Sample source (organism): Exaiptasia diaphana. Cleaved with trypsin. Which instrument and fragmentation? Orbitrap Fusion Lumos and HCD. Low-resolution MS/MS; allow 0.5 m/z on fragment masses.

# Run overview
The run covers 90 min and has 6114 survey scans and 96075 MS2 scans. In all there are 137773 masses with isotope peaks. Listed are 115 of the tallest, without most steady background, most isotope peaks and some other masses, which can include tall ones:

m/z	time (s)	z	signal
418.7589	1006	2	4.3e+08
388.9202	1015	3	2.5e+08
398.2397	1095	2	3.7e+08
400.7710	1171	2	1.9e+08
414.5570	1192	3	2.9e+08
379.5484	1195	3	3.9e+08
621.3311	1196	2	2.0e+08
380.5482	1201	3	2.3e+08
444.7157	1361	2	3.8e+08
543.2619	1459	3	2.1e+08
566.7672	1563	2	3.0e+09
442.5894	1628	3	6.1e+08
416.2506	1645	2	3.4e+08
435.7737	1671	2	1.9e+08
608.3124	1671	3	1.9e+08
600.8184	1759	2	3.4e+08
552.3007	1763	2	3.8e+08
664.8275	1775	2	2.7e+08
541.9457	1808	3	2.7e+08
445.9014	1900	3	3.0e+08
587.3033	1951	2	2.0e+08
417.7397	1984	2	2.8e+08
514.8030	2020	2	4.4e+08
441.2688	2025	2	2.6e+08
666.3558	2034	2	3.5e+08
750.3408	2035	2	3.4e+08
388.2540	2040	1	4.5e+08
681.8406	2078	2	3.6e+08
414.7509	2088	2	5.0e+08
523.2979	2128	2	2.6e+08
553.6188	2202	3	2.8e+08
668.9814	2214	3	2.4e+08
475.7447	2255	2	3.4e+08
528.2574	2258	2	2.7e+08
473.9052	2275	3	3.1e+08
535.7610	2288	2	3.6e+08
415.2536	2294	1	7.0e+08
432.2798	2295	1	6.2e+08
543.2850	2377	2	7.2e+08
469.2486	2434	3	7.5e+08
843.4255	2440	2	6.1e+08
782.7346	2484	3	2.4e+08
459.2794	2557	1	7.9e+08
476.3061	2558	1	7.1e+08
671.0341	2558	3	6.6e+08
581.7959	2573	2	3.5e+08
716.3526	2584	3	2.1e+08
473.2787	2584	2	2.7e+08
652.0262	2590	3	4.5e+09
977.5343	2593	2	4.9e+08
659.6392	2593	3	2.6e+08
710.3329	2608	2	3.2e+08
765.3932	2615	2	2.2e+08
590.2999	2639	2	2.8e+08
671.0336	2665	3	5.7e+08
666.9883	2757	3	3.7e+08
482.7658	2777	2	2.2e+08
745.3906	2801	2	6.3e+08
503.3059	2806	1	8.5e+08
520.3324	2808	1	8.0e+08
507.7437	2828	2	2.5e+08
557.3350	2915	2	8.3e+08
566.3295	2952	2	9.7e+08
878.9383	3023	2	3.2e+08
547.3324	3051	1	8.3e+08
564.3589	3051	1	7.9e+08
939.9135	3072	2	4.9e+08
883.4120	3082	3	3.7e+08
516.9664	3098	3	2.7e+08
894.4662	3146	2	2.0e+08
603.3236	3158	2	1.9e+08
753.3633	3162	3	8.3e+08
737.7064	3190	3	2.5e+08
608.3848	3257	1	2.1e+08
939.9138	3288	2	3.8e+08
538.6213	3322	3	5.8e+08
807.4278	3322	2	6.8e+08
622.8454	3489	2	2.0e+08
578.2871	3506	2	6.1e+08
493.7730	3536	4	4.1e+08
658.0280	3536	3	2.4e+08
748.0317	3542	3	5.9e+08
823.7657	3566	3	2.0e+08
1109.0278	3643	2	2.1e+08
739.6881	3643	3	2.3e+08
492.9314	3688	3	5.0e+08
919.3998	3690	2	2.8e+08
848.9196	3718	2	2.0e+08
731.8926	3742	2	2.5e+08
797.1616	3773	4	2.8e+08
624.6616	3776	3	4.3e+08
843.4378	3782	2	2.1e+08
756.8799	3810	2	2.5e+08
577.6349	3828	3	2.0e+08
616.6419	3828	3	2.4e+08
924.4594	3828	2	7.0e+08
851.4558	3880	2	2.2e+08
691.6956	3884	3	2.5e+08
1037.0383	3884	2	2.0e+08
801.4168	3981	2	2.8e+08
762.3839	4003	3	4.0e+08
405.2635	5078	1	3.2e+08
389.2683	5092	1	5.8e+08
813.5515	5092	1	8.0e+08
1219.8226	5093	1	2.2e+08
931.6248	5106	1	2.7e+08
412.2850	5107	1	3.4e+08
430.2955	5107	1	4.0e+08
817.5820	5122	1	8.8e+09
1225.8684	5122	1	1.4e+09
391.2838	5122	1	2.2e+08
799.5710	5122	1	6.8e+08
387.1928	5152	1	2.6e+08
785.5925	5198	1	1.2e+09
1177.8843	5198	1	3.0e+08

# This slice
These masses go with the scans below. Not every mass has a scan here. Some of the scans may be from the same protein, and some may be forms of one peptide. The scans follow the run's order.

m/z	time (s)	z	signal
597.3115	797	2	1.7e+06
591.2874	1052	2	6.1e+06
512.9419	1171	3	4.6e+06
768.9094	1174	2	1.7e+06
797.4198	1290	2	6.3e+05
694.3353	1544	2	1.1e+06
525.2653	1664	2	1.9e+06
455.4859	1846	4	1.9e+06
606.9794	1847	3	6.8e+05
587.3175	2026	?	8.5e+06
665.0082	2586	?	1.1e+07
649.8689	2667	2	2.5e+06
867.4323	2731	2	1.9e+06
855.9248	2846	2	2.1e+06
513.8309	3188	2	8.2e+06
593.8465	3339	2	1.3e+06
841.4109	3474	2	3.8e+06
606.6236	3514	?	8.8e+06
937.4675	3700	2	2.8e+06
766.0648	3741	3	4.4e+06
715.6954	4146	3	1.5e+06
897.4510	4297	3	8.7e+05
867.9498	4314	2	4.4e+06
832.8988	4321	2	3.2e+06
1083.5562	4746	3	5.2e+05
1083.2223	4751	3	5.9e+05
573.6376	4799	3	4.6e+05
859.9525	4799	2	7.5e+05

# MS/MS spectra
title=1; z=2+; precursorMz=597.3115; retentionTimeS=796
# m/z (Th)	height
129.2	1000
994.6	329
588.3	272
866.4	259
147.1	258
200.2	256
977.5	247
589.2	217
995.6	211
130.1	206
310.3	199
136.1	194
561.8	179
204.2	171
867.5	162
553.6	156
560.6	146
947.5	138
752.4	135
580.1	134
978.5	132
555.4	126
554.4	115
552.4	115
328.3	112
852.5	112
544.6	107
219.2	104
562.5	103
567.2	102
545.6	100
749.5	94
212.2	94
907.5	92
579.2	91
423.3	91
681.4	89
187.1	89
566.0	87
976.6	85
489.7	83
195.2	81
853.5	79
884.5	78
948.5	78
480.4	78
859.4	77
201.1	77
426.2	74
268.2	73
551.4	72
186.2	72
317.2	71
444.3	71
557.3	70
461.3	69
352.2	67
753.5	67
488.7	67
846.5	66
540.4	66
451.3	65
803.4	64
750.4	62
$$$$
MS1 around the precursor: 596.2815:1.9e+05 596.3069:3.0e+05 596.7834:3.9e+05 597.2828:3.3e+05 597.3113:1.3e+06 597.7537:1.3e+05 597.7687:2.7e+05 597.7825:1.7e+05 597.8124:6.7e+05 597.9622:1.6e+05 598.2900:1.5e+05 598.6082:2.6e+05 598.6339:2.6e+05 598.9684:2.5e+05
Likeliest peptide: AKQNAEELYK (confident)
Protein: Annexin (A0A913XCT2)
Annotation: 129.2 = y1-H2O, 136.1 = Imm-Y, 147.1 = y1, 200.2 = b2, 310.3 = y2 or b3-H2O, 328.3 = b3, 423.3 = y3, 552.4 = y4, 561.8 = y9++, 588.3 = parent-H2O++, 681.4 = y5, 752.4 = y6, 866.4 = y7, 884.5 = b8, 977.5 = y8-NH3, 978.5 = y8-NH3 M+1, 994.6 = y8, 995.6 = y8 M+1

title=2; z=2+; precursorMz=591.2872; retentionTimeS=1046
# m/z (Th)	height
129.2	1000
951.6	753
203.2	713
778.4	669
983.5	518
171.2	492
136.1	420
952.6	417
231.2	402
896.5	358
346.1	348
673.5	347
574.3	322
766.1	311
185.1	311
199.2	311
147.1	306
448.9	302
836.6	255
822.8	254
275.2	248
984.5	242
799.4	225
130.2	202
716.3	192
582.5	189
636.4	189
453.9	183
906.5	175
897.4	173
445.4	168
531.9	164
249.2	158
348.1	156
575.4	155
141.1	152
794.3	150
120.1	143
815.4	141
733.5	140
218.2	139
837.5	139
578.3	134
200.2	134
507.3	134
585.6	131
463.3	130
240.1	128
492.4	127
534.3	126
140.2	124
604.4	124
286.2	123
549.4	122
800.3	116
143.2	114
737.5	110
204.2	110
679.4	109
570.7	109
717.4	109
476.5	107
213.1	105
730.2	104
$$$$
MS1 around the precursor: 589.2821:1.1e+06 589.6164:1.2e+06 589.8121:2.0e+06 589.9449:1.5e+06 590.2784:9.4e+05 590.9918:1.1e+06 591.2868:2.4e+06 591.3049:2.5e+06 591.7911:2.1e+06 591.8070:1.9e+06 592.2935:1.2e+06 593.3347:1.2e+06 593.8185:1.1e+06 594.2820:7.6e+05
Likeliest peptide: VVSPYSSEDAK (confident)
Protein: Pyruvate dehydrogenase E1 component subunit beta (A0A913XGR4)
Annotation: 129.2 = y1-H2O, 136.1 = Imm-Y, 147.1 = y1, 171.2 = a2, 199.2 = b2, 218.2 = y2, 275.2 = y5++, 286.2 = b3, 448.9 = y8++, 492.4 = y9++, 549.4 = y5, 582.5 = parent-H2O++, 636.4 = y6, 799.4 = y7, 800.3 = y7 M+1, 896.5 = y8, 897.4 = y8 M+1, 983.5 = y9, 984.5 = y9 M+1

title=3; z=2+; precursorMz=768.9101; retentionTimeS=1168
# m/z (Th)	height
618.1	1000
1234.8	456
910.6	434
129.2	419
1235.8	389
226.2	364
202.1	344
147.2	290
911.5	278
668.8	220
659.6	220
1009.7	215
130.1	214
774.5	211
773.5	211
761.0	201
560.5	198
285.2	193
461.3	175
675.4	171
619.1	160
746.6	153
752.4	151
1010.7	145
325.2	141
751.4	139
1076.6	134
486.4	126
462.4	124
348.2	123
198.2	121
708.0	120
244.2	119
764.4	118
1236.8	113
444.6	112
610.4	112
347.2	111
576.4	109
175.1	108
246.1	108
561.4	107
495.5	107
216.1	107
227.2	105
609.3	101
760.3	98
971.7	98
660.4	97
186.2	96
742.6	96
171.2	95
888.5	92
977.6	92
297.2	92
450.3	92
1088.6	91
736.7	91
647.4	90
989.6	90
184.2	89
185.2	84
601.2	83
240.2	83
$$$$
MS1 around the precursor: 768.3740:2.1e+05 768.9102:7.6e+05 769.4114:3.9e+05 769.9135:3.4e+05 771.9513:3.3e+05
Likeliest peptide: NSTPQVHNVVNTVK (confident)
Protein: Pyruvate dehydrogenase E1 component subunit beta (A0A913XGR4)
Annotation: 129.2 = y1-H2O, 147.2 = y1, 184.2 = b2-H2O, 202.1 = b2, 246.1 = y2, 285.2 = b3-H2O, 347.2 = y3, 461.3 = y4, 560.5 = y5, 609.3 = b6-H2O, 610.4 = b6-NH3, 618.1 = y11++, 659.6 = y6, 660.4 = y6 M+1, 764.4 = b7, 773.5 = y7, 910.6 = y8, 911.5 = y8 M+1, 977.6 = b9, 1009.7 = y9, 1010.7 = y9 M+1, 1076.6 = b10, 1234.8 = y11, 1235.8 = y11 M+1

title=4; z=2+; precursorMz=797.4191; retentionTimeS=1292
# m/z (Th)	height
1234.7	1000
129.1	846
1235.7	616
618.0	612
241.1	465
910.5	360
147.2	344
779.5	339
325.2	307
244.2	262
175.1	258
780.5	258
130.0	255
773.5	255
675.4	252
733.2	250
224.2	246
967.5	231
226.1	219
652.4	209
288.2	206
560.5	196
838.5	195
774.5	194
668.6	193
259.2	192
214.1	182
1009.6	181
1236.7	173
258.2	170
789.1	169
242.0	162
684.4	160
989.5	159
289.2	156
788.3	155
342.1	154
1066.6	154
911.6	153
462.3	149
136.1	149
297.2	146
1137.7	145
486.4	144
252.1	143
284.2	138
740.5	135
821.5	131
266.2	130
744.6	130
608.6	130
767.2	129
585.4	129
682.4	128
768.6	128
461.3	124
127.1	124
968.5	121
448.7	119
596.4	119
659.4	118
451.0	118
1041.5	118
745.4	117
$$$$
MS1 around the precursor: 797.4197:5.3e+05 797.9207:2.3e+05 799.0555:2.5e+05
Against scan 3, the neutral mass is about 57.02 Da heavier. The peaks in common include that scan's y1, y4, y6, y7, y8, y9, y11 and y11++. Moved by the same mass: that scan's b2 to 259.2, b7 to 821.5.
Likeliest peptide: [Carbamidomethyl]-NSTPQVHNVVNTVK (likely)
Protein: Pyruvate dehydrogenase E1 component subunit beta (A0A913XGR4), if the peptide is right
Annotation: 129.1 = y1-H2O, 147.2 = y1, 241.1 = b2-H2O, 259.2 = b2, 342.1 = b3-H2O, 461.3 = y4, 560.5 = y10-H2O++ or y5, 585.4 = b5, 618.0 = y11++, 659.4 = y6, 668.6 = y12++, 684.4 = b6, 773.5 = y7, 821.5 = b7, 910.5 = y8, 911.6 = y8 M+1, 1009.6 = y9, 1137.7 = y10, 1234.7 = y11, 1235.7 = y11 M+1

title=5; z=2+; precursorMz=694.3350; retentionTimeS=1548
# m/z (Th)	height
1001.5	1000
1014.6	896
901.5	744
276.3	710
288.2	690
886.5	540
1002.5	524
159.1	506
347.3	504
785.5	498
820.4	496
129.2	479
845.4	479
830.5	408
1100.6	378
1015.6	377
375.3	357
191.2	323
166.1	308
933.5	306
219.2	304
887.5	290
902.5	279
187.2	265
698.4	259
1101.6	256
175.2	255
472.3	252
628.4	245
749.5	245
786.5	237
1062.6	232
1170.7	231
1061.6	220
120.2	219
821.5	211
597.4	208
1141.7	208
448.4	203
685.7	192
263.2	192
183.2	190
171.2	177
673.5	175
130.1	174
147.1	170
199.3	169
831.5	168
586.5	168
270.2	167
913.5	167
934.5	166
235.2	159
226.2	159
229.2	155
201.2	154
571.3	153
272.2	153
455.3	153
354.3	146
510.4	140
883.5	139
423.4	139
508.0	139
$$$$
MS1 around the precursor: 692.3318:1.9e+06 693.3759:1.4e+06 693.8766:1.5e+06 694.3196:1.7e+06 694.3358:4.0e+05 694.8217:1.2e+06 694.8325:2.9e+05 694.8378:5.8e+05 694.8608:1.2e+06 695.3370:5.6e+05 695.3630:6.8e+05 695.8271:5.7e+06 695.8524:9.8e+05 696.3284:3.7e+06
Likeliest peptide: TPQQIAGEDC[Carbamidomethyl]IR (confident)
Protein: ATP-dependent DNA helicase II subunit 2 (A0A913X188)
Annotation: 171.2 = a2, 175.2 = y1, 199.3 = b2, 270.2 = y2-H2O, 288.2 = y2, 375.3 = y6++, 448.4 = y3, 455.3 = b4, 685.7 = parent-H2O++, 749.5 = y6, 820.4 = y7, 821.5 = y7 M+1, 933.5 = y8, 934.5 = y8 M+1, 1061.6 = y9, 1100.6 = b10, 1101.6 = b10 M+1

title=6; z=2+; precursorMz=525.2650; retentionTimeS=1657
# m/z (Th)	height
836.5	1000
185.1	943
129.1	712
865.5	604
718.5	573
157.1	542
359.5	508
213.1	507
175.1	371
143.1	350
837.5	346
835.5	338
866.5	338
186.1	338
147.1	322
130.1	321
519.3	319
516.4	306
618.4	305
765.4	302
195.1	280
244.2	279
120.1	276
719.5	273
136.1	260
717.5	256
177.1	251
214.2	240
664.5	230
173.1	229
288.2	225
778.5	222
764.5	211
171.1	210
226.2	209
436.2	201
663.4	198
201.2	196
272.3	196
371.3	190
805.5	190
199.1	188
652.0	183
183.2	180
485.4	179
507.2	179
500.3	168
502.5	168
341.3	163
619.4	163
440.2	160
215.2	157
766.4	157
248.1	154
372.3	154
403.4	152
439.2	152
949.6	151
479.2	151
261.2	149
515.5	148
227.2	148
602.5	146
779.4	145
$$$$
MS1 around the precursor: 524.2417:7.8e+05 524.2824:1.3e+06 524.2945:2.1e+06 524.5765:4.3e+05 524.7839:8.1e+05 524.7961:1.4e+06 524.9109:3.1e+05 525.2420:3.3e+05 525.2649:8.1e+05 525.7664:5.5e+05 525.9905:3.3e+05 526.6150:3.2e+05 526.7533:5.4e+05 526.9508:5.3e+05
Likeliest peptide: ALSC[Carbamidomethyl]VC[Carbamidomethyl]ALR (confident)
Protein: ATP-dependent DNA helicase II subunit 2 (A0A913X188)
Annotation: 157.1 = a2 or y1-H2O, 175.1 = y1, 185.1 = b2, 244.2 = a3, 272.3 = b3, 288.2 = y2, 341.3 = y3-H2O, 516.4 = parent-H2O++, 519.3 = y4, 618.4 = y5, 619.4 = y5 M+1, 778.5 = y6, 779.4 = y6 M+1, 865.5 = y7, 866.5 = y7 M+1

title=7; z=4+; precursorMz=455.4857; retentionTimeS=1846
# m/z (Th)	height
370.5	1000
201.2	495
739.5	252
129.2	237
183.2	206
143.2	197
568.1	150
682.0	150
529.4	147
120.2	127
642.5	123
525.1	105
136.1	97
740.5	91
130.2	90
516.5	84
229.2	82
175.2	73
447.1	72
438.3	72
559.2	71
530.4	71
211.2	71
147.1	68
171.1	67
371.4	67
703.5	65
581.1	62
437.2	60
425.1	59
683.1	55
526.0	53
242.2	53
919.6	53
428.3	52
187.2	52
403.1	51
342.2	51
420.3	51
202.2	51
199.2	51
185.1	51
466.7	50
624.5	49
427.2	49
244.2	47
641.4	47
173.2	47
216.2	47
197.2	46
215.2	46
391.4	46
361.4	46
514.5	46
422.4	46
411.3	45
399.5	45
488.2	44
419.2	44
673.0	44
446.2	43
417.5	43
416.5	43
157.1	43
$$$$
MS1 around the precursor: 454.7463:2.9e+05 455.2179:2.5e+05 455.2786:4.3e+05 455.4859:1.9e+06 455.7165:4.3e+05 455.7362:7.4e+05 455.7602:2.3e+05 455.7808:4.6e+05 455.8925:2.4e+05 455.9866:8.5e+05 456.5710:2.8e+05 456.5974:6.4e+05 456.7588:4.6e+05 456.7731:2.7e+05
Likeliest peptide: DLEVDISKDTSGHFKK (confident)
Protein: Annexin (A0A913XCT2)
Annotation: 120.2 = Imm-F, 129.2 = y1-H2O, 147.1 = y1, 201.2 = a2, 229.2 = b2, 422.4 = y3, 568.1 = y10++, 624.5 = y11++, 682.0 = y12++, 919.6 = y8

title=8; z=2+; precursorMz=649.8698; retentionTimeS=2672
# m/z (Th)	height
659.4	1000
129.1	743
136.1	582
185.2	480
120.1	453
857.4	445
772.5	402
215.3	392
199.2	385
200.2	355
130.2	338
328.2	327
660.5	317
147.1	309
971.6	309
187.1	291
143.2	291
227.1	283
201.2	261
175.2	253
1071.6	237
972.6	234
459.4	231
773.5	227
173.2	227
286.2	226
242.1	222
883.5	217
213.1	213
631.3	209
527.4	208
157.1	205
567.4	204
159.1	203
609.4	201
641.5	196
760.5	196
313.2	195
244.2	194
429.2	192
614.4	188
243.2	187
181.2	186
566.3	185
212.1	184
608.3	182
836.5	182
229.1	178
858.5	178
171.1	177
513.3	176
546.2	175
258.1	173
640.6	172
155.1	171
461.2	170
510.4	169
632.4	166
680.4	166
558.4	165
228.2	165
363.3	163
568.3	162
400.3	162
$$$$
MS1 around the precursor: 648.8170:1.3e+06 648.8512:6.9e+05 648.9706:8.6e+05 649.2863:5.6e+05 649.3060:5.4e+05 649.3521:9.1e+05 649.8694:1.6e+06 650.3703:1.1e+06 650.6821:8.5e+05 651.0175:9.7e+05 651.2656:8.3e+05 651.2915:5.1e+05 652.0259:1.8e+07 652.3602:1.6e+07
Likeliest peptide: VDIAQIPTNSLK (probable)
Protein: Stereocilin LRR domain-containing protein (A0A913WZ75)
Annotation: 129.1 = y1-H2O, 147.1 = y1, 187.1 = a2, 215.3 = b2, 242.1 = y2-H2O, 328.2 = b3, 461.2 = y4, 527.4 = b5, 659.4 = y6, 660.5 = y6 M+1, 772.5 = y7, 773.5 = y7 M+1, 883.5 = y8-NH3, 971.6 = y9, 972.6 = y9 M+1

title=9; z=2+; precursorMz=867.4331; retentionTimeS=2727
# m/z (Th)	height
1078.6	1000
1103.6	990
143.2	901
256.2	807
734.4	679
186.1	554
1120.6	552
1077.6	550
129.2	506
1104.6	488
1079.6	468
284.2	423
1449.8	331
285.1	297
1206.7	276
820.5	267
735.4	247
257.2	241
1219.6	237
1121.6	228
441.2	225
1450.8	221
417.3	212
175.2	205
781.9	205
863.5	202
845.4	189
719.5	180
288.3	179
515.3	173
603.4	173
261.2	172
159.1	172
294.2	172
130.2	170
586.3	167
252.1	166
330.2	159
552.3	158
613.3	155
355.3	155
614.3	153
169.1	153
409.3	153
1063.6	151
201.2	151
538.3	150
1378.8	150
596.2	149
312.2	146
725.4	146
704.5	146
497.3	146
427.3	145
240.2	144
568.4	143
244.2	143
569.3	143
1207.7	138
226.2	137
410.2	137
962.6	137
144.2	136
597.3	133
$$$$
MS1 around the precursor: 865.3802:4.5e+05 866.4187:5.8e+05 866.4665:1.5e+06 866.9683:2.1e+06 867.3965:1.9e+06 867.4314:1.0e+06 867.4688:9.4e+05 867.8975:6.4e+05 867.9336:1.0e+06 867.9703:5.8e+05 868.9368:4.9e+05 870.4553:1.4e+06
Likeliest peptide: GQVTEVGTVEPVEDFK (confident)
Protein: ATP-dependent DNA helicase II subunit 2 (A0A913X188)
Annotation: 129.2 = y1-H2O, 169.1 = b2-NH3, 186.1 = b2, 294.2 = y2, 409.3 = y3, 497.3 = b5-H2O, 515.3 = b5, 538.3 = y4, 586.3 = a6, 614.3 = b6, 725.4 = y13++, 734.4 = y6, 735.4 = y6 M+1, 845.4 = y7-H2O, 863.5 = y7, 962.6 = y8, 1063.6 = y9, 1103.6 = y10-NH3, 1104.6 = y10-NH3 M+1, 1120.6 = y10, 1121.6 = y10 M+1, 1219.6 = y11, 1449.8 = y13, 1450.8 = y13 M+1

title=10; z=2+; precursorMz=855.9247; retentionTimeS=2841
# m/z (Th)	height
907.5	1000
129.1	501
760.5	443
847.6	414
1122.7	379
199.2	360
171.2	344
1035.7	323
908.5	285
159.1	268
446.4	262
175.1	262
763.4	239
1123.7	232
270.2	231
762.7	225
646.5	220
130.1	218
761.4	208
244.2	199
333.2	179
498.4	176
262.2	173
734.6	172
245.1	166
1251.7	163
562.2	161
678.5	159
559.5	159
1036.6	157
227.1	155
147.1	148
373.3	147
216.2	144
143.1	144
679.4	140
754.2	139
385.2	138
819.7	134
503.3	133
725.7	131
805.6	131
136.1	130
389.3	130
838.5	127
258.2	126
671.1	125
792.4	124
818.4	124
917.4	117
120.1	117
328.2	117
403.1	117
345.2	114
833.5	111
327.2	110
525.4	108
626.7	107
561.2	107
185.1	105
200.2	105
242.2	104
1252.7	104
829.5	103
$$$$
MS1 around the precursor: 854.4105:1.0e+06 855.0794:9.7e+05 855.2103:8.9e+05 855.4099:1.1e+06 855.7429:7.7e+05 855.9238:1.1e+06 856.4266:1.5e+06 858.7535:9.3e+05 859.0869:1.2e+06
Likeliest peptide: WGTDESKFNSILASR (confident)
Protein: Annexin (A0A913XCT2)
Annotation: 120.1 = Imm-F, 175.1 = y1, 216.2 = a2, 244.2 = b2, 262.2 = y2, 327.2 = b3-H2O, 333.2 = y3, 345.2 = b3, 446.4 = y4, 559.5 = y5, 561.2 = a5, 626.7 = y11++, 646.5 = y6, 734.6 = y13++, 760.5 = y7, 761.4 = y7 M+1, 907.5 = y8, 908.5 = y8 M+1, 1035.7 = y9, 1036.6 = y9 M+1, 1122.7 = y10, 1123.7 = y10 M+1, 1251.7 = y11, 1252.7 = y11 M+1

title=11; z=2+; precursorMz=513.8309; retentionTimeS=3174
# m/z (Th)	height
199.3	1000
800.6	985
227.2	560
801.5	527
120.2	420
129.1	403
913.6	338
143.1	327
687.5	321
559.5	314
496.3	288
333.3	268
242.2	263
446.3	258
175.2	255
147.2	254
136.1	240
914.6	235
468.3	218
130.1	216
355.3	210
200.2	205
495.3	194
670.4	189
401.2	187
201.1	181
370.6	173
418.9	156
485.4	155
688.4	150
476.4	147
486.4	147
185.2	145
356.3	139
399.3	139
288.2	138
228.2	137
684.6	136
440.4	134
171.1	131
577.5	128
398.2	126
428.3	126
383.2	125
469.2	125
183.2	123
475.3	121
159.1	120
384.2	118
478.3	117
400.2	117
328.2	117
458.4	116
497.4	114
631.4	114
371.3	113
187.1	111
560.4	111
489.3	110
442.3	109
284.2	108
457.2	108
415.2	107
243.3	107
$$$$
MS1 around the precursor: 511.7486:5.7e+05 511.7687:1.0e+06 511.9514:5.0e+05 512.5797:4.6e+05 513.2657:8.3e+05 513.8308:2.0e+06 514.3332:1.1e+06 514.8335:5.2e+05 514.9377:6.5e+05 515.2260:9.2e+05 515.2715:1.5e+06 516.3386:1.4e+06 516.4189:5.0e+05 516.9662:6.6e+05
Likeliest peptide: ILLQLIGEK (confident)
Protein: Annexin (A0A913XCT2)
Annotation: 129.1 = y1-H2O, 147.2 = y1, 199.3 = a2, 227.2 = b2, 333.3 = y3, 446.3 = y4, 468.3 = b4, 559.5 = y5, 560.4 = y5 M+1, 687.5 = y6, 688.4 = y6 M+1, 800.6 = y7, 801.5 = y7 M+1, 913.6 = y8, 914.6 = y8 M+1

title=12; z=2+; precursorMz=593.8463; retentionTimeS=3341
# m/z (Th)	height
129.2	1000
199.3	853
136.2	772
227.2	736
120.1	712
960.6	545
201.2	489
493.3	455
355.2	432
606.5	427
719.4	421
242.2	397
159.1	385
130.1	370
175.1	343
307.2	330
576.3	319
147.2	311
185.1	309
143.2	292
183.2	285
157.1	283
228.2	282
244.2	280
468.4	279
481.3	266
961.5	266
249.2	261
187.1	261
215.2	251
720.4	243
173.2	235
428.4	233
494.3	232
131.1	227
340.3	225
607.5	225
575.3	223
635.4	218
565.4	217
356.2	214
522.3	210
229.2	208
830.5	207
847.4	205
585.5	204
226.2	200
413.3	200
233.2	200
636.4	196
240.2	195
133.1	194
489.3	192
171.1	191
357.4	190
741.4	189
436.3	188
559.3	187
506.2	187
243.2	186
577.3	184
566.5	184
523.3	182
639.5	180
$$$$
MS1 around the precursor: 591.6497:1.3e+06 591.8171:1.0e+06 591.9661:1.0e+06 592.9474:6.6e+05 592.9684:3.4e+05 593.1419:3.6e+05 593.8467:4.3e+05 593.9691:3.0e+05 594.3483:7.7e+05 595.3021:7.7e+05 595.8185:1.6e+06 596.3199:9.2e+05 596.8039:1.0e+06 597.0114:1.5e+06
Against scan 11, this peptide measures about 160.03 Da heavier. The peaks in common include that scan's b2 and b4. Moved by the same mass: that scan's y1 to 307.2 (y2 here), y3 to 493.3 (y4 here), y4 to 606.5 (y5 here), y5 to 719.4 (y6 here), y6 to 847.4 (y7 here).
Likeliest peptide: ILLQLIGEKC[Carbamidomethyl] (confident)
Protein: Annexin (A0A913XCT2)
Annotation: 199.3 = a2, 227.2 = b2, 307.2 = y2, 340.3 = b3, 436.3 = y3, 468.4 = b4, 493.3 = y4, 606.5 = y5, 607.5 = y5 M+1, 719.4 = y6, 720.4 = y6 M+1, 830.5 = y7-NH3, 847.4 = y7, 960.6 = y8, 961.5 = y8 M+1

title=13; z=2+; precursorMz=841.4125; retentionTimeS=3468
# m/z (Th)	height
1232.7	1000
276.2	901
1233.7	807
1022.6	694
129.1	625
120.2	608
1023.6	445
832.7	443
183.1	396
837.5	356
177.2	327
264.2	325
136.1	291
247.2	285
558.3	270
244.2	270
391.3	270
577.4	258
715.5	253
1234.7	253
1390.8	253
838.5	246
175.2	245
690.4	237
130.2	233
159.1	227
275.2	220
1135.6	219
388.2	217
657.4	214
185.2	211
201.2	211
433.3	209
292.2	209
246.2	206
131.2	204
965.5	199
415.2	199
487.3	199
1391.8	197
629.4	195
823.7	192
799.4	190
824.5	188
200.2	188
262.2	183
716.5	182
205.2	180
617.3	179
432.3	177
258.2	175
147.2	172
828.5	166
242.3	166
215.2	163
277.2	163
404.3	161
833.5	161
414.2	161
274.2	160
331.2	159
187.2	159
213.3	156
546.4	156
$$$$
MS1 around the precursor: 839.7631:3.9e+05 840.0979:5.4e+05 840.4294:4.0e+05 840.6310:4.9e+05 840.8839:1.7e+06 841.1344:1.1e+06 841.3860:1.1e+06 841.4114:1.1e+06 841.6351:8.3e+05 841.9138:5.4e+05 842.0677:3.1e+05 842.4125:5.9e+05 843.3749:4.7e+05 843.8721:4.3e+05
Likeliest peptide: QYGTPLGQFIADDTR (confident)
Protein: Annexin (A0A913XCT2)
Annotation: 120.2 = Imm-F, 136.1 = Imm-Y, 175.2 = y1, 264.2 = a2, 274.2 = b2-H2O, 275.2 = b2-NH3, 276.2 = y2, 292.2 = b2, 331.2 = b3-H2O, 391.3 = y3, 432.3 = b4-H2O, 433.3 = b4-NH3, 577.4 = y5, 690.4 = y6, 828.5 = b8-NH3, 832.7 = parent-H2O++, 837.5 = y7, 838.5 = y7 M+1, 965.5 = y8, 1022.6 = y9, 1023.6 = y9 M+1, 1135.6 = y10, 1232.7 = y11, 1233.7 = y11 M+1, 1390.8 = y13, 1391.8 = y13 M+1

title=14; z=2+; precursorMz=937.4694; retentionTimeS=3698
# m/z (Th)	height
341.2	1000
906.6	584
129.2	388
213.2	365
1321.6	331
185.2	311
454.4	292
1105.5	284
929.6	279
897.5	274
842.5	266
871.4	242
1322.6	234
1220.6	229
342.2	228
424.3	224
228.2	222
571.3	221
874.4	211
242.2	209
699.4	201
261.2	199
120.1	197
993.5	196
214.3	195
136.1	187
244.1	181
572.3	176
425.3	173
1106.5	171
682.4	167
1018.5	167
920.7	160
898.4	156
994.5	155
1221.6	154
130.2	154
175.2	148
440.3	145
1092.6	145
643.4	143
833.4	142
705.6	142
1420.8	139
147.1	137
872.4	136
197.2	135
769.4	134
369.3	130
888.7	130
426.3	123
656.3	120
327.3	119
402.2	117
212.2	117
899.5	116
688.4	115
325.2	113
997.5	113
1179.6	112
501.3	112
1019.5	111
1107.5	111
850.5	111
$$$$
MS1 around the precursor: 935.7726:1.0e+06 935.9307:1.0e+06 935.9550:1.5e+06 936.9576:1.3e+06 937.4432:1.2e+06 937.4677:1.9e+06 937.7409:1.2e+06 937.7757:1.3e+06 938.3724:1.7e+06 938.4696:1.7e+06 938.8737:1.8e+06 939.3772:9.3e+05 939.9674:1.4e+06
Likeliest peptide: IVQLVTDSFGDQFYNK (confident)
Protein: ATP-dependent DNA helicase II subunit 2 (A0A913X188)
Annotation: 120.1 = Imm-F, 129.2 = y1-H2O, 136.1 = Imm-Y, 147.1 = y1, 185.2 = a2, 213.2 = b2, 244.1 = y2-NH3, 261.2 = y2, 341.2 = b3, 424.3 = y3, 454.4 = b4, 571.3 = y4, 699.4 = y5, 769.4 = b7, 871.4 = y7, 872.4 = y7 M+1, 1018.5 = y8, 1019.5 = y8 M+1, 1105.5 = y9, 1106.5 = y9 M+1, 1220.6 = y10, 1221.6 = y10 M+1, 1321.6 = y11, 1322.6 = y11 M+1, 1420.8 = y12

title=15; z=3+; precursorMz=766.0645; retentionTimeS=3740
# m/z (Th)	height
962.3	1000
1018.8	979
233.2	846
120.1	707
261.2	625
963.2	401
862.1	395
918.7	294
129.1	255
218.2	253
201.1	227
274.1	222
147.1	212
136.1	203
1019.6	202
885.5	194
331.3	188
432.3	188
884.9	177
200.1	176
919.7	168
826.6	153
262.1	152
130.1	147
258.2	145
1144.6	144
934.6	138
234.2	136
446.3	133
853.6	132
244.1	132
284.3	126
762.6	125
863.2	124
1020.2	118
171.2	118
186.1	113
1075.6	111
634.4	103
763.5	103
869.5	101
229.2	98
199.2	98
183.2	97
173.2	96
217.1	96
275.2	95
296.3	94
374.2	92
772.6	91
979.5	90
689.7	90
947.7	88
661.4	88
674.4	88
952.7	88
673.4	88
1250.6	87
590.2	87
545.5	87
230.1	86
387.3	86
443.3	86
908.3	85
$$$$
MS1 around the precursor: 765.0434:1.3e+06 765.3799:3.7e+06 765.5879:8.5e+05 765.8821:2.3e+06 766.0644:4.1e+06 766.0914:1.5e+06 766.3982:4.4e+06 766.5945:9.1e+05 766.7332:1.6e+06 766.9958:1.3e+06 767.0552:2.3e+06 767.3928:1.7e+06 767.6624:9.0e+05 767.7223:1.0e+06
Likeliest peptide: FLISLAQAYRDETDQVDIAK (confident)
Protein: Annexin (A0A913XCT2)
Annotation: 120.1 = Imm-F, 129.1 = y1-H2O, 136.1 = Imm-Y, 147.1 = y1, 201.1 = y2-NH3, 218.2 = y2, 233.2 = a2, 261.2 = b2, 331.3 = y3, 374.2 = b3, 443.3 = b4-H2O, 446.3 = y4, 673.4 = y6, 762.6 = y13++, 826.6 = y14++, 862.1 = y15++, 918.7 = y16++, 962.3 = y17++, 1018.8 = y18++

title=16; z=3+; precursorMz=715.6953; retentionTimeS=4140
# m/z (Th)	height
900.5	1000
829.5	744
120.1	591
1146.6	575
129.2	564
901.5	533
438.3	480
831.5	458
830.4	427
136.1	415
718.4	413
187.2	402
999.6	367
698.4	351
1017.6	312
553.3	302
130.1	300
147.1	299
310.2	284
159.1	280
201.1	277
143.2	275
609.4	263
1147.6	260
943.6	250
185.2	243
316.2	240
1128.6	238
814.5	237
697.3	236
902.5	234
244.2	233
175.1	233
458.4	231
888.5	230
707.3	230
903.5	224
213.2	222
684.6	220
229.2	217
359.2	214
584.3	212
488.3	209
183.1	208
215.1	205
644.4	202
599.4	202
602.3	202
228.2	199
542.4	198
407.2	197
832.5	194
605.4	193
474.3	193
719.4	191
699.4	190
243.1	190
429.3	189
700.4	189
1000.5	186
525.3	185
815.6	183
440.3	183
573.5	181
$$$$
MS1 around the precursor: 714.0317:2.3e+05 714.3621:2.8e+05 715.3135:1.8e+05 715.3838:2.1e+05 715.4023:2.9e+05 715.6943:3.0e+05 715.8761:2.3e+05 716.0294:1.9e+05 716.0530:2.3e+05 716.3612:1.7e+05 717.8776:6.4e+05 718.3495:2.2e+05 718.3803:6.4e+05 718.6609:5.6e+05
Likeliest peptide: DDKVFLLGEEVALYDGAYK (confident)
Protein: Pyruvate dehydrogenase E1 component subunit beta (A0A913XGR4)
Annotation: 120.1 = Imm-F, 129.2 = y1-H2O, 136.1 = Imm-Y, 147.1 = y1, 213.2 = b2-H2O, 310.2 = y2, 359.2 = b3, 438.3 = y4, 440.3 = b4-H2O, 458.4 = b4, 553.3 = y5, 605.4 = b5, 698.4 = y6-H2O, 718.4 = b6, 719.4 = b6 M+1, 814.5 = b7-NH3, 829.5 = y7, 830.4 = y7 M+1, 831.5 = b7, 832.5 = b7 M+1, 888.5 = b8, 900.5 = y8, 901.5 = y8 M+1, 999.6 = y9, 1000.5 = y9 M+1, 1017.6 = b9, 1128.6 = y10, 1146.6 = b10, 1147.6 = b10 M+1

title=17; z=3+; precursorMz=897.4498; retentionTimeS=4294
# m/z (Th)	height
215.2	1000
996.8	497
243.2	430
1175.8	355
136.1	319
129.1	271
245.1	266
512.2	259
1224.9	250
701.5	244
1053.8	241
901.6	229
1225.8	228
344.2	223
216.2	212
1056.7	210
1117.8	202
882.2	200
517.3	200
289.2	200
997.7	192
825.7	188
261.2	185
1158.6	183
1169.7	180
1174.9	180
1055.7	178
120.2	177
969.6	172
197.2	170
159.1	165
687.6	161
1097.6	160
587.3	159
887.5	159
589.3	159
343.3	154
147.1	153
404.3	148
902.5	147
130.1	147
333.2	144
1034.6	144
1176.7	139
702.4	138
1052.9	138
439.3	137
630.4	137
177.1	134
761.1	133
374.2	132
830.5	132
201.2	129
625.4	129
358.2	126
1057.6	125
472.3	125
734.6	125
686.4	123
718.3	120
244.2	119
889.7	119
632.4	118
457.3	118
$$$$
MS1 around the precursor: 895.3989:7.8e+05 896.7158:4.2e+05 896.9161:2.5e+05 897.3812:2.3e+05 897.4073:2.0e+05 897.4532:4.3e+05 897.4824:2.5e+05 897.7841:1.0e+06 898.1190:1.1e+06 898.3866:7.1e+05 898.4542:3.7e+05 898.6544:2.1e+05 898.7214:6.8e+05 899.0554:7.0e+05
Likeliest peptide: EIVDEINDIEFSKEQAEAILDAAK (confident)
Protein: Stereocilin LRR domain-containing protein (A0A913WZ75)
Annotation: 120.2 = Imm-F, 129.1 = y1-H2O, 147.1 = y1, 201.2 = y2-NH3, 215.2 = a2, 243.2 = b2, 289.2 = y3, 404.3 = y4, 457.3 = b4, 517.3 = y5, 630.4 = y6, 687.6 = y13++, 701.5 = y7, 702.4 = y7 M+1, 761.1 = y14++, 825.7 = y15++, 830.5 = y8, 882.2 = y16++, 901.6 = y9, 902.5 = y9 M+1, 996.8 = y18++, 1117.8 = y20++, 1158.6 = y11, 1224.9 = y22++

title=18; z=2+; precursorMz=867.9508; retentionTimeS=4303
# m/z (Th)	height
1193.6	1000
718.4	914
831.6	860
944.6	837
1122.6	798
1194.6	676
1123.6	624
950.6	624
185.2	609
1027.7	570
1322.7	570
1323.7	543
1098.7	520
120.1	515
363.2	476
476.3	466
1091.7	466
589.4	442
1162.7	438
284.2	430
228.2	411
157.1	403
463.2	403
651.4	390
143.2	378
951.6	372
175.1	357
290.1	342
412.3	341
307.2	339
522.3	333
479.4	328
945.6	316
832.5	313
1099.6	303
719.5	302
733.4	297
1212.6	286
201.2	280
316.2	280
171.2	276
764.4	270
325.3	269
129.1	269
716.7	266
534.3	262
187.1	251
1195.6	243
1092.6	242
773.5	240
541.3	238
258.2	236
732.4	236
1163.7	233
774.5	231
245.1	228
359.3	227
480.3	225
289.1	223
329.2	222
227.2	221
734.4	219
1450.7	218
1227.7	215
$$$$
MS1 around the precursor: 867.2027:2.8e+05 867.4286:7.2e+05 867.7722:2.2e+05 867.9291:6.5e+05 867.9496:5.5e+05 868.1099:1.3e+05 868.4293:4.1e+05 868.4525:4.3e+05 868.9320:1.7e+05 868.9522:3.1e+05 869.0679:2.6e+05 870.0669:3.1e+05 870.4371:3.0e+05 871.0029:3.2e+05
Likeliest peptide: GLGTDEAM[Oxidation]LIEILSTR (confident)
Protein: Annexin (A0A913XCT2)
Annotation: 143.2 = a2, 157.1 = y1-H2O, 171.2 = b2, 175.1 = y1, 228.2 = b3, 258.2 = y2-H2O, 329.2 = b4, 363.2 = y3, 476.3 = y4, 589.4 = y5, 718.4 = y6, 719.5 = y6 M+1, 831.6 = y7, 832.5 = y7 M+1, 944.6 = y8, 945.6 = y8 M+1, 1091.7 = y9, 1092.6 = y9 M+1, 1162.7 = y10, 1163.7 = y10 M+1

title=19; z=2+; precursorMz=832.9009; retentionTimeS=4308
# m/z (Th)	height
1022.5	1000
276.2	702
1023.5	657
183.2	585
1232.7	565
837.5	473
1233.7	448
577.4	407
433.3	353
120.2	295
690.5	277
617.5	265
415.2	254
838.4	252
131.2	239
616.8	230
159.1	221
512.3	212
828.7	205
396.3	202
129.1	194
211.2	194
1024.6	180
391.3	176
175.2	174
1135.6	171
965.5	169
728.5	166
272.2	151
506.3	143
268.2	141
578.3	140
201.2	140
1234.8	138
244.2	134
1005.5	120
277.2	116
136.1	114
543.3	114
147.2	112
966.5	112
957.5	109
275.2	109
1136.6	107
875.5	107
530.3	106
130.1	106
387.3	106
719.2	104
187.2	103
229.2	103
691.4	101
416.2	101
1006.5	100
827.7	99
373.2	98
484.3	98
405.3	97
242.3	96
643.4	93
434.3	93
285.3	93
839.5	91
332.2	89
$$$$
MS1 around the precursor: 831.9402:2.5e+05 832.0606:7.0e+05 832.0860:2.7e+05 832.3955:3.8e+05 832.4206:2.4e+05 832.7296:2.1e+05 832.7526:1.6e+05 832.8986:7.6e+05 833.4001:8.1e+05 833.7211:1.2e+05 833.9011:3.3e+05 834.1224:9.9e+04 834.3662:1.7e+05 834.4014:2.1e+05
Relative to scan 13, the neutral mass is about 17.02 Da lighter. Recurring here: that scan's y3, y5, y6, y7, y8, y9, y10 and y11. Moved by the same mass: that scan's b2 to 275.2.
Likeliest peptide: [Gln->pyro-Glu]-QYGTPLGQFIADDTR (confident)
Protein: Annexin (A0A913XCT2)
Annotation: 120.2 = Imm-F, 136.1 = Imm-Y, 175.2 = y1, 275.2 = b2, 276.2 = y2, 332.2 = b3, 373.2 = y3-H2O, 391.3 = y3, 405.3 = a4, 415.2 = b4-H2O, 433.3 = b4, 434.3 = b4 M+1, 506.3 = y4, 512.3 = b5-H2O, 530.3 = b5, 577.4 = y5, 578.3 = y5 M+1, 616.8 = y11++, 643.4 = b6, 690.5 = y6, 691.4 = y6 M+1, 837.5 = y7, 838.4 = y7 M+1, 957.5 = b9-H2O, 965.5 = y8, 966.5 = y8 M+1, 1005.5 = y9-NH3, 1022.5 = y9, 1023.5 = y9 M+1, 1135.6 = y10, 1136.6 = y10 M+1, 1232.7 = y11, 1233.7 = y11 M+1

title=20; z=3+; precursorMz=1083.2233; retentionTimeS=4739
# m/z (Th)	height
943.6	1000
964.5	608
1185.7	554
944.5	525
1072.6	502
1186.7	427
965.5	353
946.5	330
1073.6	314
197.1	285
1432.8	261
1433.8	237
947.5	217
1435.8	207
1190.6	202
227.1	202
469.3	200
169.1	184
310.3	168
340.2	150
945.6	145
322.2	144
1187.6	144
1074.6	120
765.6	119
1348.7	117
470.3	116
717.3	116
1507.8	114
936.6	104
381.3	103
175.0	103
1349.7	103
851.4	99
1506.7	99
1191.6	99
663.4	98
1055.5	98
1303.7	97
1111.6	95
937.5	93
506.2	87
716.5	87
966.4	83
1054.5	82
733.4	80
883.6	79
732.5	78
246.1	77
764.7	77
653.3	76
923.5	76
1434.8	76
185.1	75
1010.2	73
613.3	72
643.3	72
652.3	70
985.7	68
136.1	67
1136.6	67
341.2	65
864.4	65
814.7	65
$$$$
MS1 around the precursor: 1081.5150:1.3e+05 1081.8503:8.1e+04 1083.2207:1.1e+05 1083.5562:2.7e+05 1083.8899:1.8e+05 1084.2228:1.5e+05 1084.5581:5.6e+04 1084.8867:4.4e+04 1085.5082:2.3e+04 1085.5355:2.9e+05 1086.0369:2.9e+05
Likeliest peptide: ALHPEDTSLPELEPVIASYIEPNPEFLAR (confident)
Protein: ATP-dependent DNA helicase II subunit 2 (A0A913X188)
Annotation: 136.1 = Imm-Y, 175.0 = y1, 185.1 = b2, 246.1 = y2, 322.2 = b3, 652.3 = b12++, 663.4 = b6, 732.5 = y6, 765.6 = b14++, 851.4 = b8, 943.6 = y8, 944.5 = y8 M+1, 946.5 = b9-H2O, 947.5 = b9-H2O M+1, 964.5 = b9, 965.5 = b9 M+1, 1054.5 = y9-H2O, 1055.5 = y9-NH3, 1072.6 = y9, 1073.6 = y9 M+1, 1185.7 = y10, 1186.7 = y10 M+1, 1190.6 = b11, 1191.6 = b11 M+1, 1303.7 = b12, 1348.7 = y11, 1349.7 = y11 M+1, 1432.8 = b13, 1433.8 = b13 M+1, 1435.8 = y12, 1506.7 = y13, 1507.8 = y13 M+1

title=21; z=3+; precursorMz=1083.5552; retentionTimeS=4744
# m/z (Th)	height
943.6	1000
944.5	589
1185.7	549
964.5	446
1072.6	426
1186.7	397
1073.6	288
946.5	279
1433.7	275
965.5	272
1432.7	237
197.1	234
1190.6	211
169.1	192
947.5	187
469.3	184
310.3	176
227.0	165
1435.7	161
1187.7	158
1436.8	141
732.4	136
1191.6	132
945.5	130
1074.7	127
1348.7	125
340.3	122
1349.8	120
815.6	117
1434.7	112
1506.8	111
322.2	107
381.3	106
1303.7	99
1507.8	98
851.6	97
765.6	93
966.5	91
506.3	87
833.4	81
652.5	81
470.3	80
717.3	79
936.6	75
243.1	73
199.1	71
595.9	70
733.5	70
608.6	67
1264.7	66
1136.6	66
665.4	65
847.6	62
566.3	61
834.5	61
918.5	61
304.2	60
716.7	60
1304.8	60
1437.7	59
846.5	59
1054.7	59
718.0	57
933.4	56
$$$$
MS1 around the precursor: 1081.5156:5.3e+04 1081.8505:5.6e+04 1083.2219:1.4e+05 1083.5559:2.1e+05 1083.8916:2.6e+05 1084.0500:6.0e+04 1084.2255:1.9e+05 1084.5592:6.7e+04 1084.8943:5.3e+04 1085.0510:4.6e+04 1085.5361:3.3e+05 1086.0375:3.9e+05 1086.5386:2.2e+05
Likeliest peptide: ALHPEDTSLPELEPVIASYIEPNPEFLAR at M+1 (confident)
Protein: ATP-dependent DNA helicase II subunit 2 (A0A913X188)
Annotation: 304.2 = b3-H2O, 322.2 = b3, 506.3 = y4, 595.9 = b11++, 652.5 = b12++, 732.4 = y6, 733.5 = y6 M+1, 765.6 = b14++, 833.4 = b8-H2O, 846.5 = y7, 936.6 = a9, 943.6 = y8, 944.5 = y8 M+1, 946.5 = b9-H2O, 947.5 = b9-H2O M+1, 964.5 = b9, 965.5 = b9 M+1, 1054.7 = y9-H2O, 1072.6 = y9, 1073.6 = y9 M+1, 1185.7 = y10, 1186.7 = y10 M+1, 1190.6 = b11, 1191.6 = b11 M+1, 1303.7 = b12, 1304.8 = b12 M+1, 1348.7 = y11, 1349.8 = y11 M+1, 1432.7 = b13, 1435.7 = y12, 1436.8 = y12 M+1, 1506.8 = y13, 1507.8 = y13 M+1

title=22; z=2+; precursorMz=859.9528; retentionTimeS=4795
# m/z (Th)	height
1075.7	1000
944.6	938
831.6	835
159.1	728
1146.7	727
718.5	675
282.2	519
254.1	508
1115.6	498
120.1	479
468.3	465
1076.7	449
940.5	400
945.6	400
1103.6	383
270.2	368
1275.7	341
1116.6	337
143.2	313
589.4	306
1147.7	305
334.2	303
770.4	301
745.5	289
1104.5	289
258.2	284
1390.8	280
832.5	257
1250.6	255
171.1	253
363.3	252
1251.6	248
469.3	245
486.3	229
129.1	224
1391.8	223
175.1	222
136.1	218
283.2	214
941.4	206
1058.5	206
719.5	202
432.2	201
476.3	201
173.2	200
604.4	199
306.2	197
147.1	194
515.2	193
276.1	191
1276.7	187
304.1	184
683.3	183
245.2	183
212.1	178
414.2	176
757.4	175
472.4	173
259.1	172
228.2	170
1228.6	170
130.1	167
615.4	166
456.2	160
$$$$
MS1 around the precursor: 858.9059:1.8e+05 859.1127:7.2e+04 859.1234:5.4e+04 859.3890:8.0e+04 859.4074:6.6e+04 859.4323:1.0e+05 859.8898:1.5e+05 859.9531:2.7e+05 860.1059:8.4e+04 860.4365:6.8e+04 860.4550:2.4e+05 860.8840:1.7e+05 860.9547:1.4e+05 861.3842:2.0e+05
Against scan 18, the neutral mass is about 16.00 Da lighter. Recurring here: scan 18's b3, y1, y3, y4, y5, y6, y7 and y8. Moved by the same mass: scan 18's y9 to 1075.7, y10 to 1146.7.
Likeliest peptide: GLGTDEAMLIEILSTR (confident)
Protein: Annexin (A0A913XCT2)
Annotation: 143.2 = a2, 171.1 = b2, 175.1 = y1, 228.2 = b3, 258.2 = y2-H2O, 276.1 = y2, 363.3 = y3, 476.3 = y4, 589.4 = y5, 718.5 = y6, 719.5 = y6 M+1, 757.4 = b8-H2O, 831.6 = y7, 832.5 = y7 M+1, 944.6 = y8, 945.6 = y8 M+1, 1075.7 = y9, 1076.7 = y9 M+1, 1146.7 = y10, 1147.7 = y10 M+1, 1275.7 = y11, 1276.7 = y11 M+1, 1390.8 = y12, 1391.8 = y12 M+1

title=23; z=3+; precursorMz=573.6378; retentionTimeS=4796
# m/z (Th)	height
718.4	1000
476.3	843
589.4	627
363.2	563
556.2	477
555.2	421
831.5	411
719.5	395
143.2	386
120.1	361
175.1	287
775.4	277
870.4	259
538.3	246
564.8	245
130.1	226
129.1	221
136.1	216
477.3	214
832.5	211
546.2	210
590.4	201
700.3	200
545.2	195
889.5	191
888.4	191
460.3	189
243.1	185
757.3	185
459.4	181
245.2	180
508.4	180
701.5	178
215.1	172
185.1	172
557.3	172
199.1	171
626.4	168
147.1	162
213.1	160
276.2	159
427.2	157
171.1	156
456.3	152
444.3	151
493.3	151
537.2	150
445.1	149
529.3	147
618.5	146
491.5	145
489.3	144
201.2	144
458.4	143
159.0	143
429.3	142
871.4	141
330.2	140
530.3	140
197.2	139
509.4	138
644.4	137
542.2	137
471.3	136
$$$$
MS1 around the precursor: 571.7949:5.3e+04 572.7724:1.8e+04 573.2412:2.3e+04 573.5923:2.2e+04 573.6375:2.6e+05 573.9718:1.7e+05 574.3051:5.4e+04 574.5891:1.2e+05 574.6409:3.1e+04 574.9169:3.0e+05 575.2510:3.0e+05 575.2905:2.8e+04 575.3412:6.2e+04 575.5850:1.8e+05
The same neutral mass as scan 22, in a different charge state and at about the same time. The peaks in common include that scan's b2, y1, y2, y3, y4, y5, y6 and y7.
Likeliest peptide: GLGTDEAMLIEILSTR (confident)
Protein: Annexin (A0A913XCT2)
Annotation: 143.2 = a2, 171.1 = b2, 175.1 = y1, 276.2 = y2, 363.2 = y3, 444.3 = b5, 476.3 = y4, 477.3 = y4 M+1, 538.3 = y9++, 555.2 = b6-H2O, 589.4 = y5, 590.4 = y5 M+1, 644.4 = b7, 718.4 = y6, 719.5 = y6 M+1, 757.3 = b8-H2O, 775.4 = b8, 831.5 = y7, 832.5 = y7 M+1, 870.4 = b9-H2O, 871.4 = b9-H2O M+1, 888.4 = b9

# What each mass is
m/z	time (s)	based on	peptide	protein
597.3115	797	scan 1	AKQNAEELYK	Annexin (A0A913XCT2)
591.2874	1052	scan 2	VVSPYSSEDAK	Pyruvate dehydrogenase E1 component subunit beta (A0A913XGR4)
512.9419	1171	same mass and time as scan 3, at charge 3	NSTPQVHNVVNTVK	Pyruvate dehydrogenase E1 component subunit beta (A0A913XGR4)
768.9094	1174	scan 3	NSTPQVHNVVNTVK	Pyruvate dehydrogenase E1 component subunit beta (A0A913XGR4)
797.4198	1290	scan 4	[Carbamidomethyl]-NSTPQVHNVVNTVK (uncertain)	Pyruvate dehydrogenase E1 component subunit beta (A0A913XGR4), if the peptide is right
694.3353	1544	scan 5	TPQQIAGEDC[Carbamidomethyl]IR	ATP-dependent DNA helicase II subunit 2 (A0A913X188)
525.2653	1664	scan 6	ALSC[Carbamidomethyl]VC[Carbamidomethyl]ALR	ATP-dependent DNA helicase II subunit 2 (A0A913X188)
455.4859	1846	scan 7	DLEVDISKDTSGHFKK	Annexin (A0A913XCT2)
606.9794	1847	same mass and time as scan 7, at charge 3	DLEVDISKDTSGHFKK	Annexin (A0A913XCT2)
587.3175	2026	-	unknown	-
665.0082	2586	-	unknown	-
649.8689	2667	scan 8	VDIAQIPTNSLK	Stereocilin LRR domain-containing protein (A0A913WZ75)
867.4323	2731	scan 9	GQVTEVGTVEPVEDFK	ATP-dependent DNA helicase II subunit 2 (A0A913X188)
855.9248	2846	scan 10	WGTDESKFNSILASR	Annexin (A0A913XCT2)
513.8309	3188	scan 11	ILLQLIGEK	Annexin (A0A913XCT2)
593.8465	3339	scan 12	ILLQLIGEKC[Carbamidomethyl]	Annexin (A0A913XCT2)
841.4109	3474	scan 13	QYGTPLGQFIADDTR	Annexin (A0A913XCT2)
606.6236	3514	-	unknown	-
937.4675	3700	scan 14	IVQLVTDSFGDQFYNK	ATP-dependent DNA helicase II subunit 2 (A0A913X188)
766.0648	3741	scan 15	FLISLAQAYRDETDQVDIAK	Annexin (A0A913XCT2)
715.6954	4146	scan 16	DDKVFLLGEEVALYDGAYK	Pyruvate dehydrogenase E1 component subunit beta (A0A913XGR4)
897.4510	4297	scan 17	EIVDEINDIEFSKEQAEAILDAAK	Stereocilin LRR domain-containing protein (A0A913WZ75)
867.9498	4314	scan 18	GLGTDEAM[Oxidation]LIEILSTR	Annexin (A0A913XCT2)
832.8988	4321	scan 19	[Gln->pyro-Glu]-QYGTPLGQFIADDTR	Annexin (A0A913XCT2)
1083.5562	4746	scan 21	ALHPEDTSLPELEPVIASYIEPNPEFLAR at M+1	ATP-dependent DNA helicase II subunit 2 (A0A913X188)
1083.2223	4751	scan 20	ALHPEDTSLPELEPVIASYIEPNPEFLAR	ATP-dependent DNA helicase II subunit 2 (A0A913X188)
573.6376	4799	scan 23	GLGTDEAMLIEILSTR	Annexin (A0A913XCT2)
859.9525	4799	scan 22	GLGTDEAMLIEILSTR	Annexin (A0A913XCT2)

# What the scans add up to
- Scans 1, 7, 10, 11, 12, 13, 15, 18, 19, 22 and 23: 8 peptides of Annexin (A0A913XCT2). These scans cover residues 276-291, 310-355, 361-375, 465-479 and 485-494 of its 494 residues.
- Scans 2, 3 and 16: 3 peptides of Pyruvate dehydrogenase E1 component subunit beta (A0A913XGR4). These scans cover residues 55-73, 179-189 and 346-359 of its 365 residues. Scan 4 may belong here too.
- Scans 5, 6, 9, 14, 20 and 21: 5 peptides of ATP-dependent DNA helicase II subunit 2 (A0A913X188). These scans cover residues 90-101, 390-418, 480-495 and 517-541 of its 631 residues.
- Scans 8 and 17: 2 peptides of Stereocilin LRR domain-containing protein (A0A913WZ75). These scans cover residues 815-838 and 994-1005 of its 1163 residues.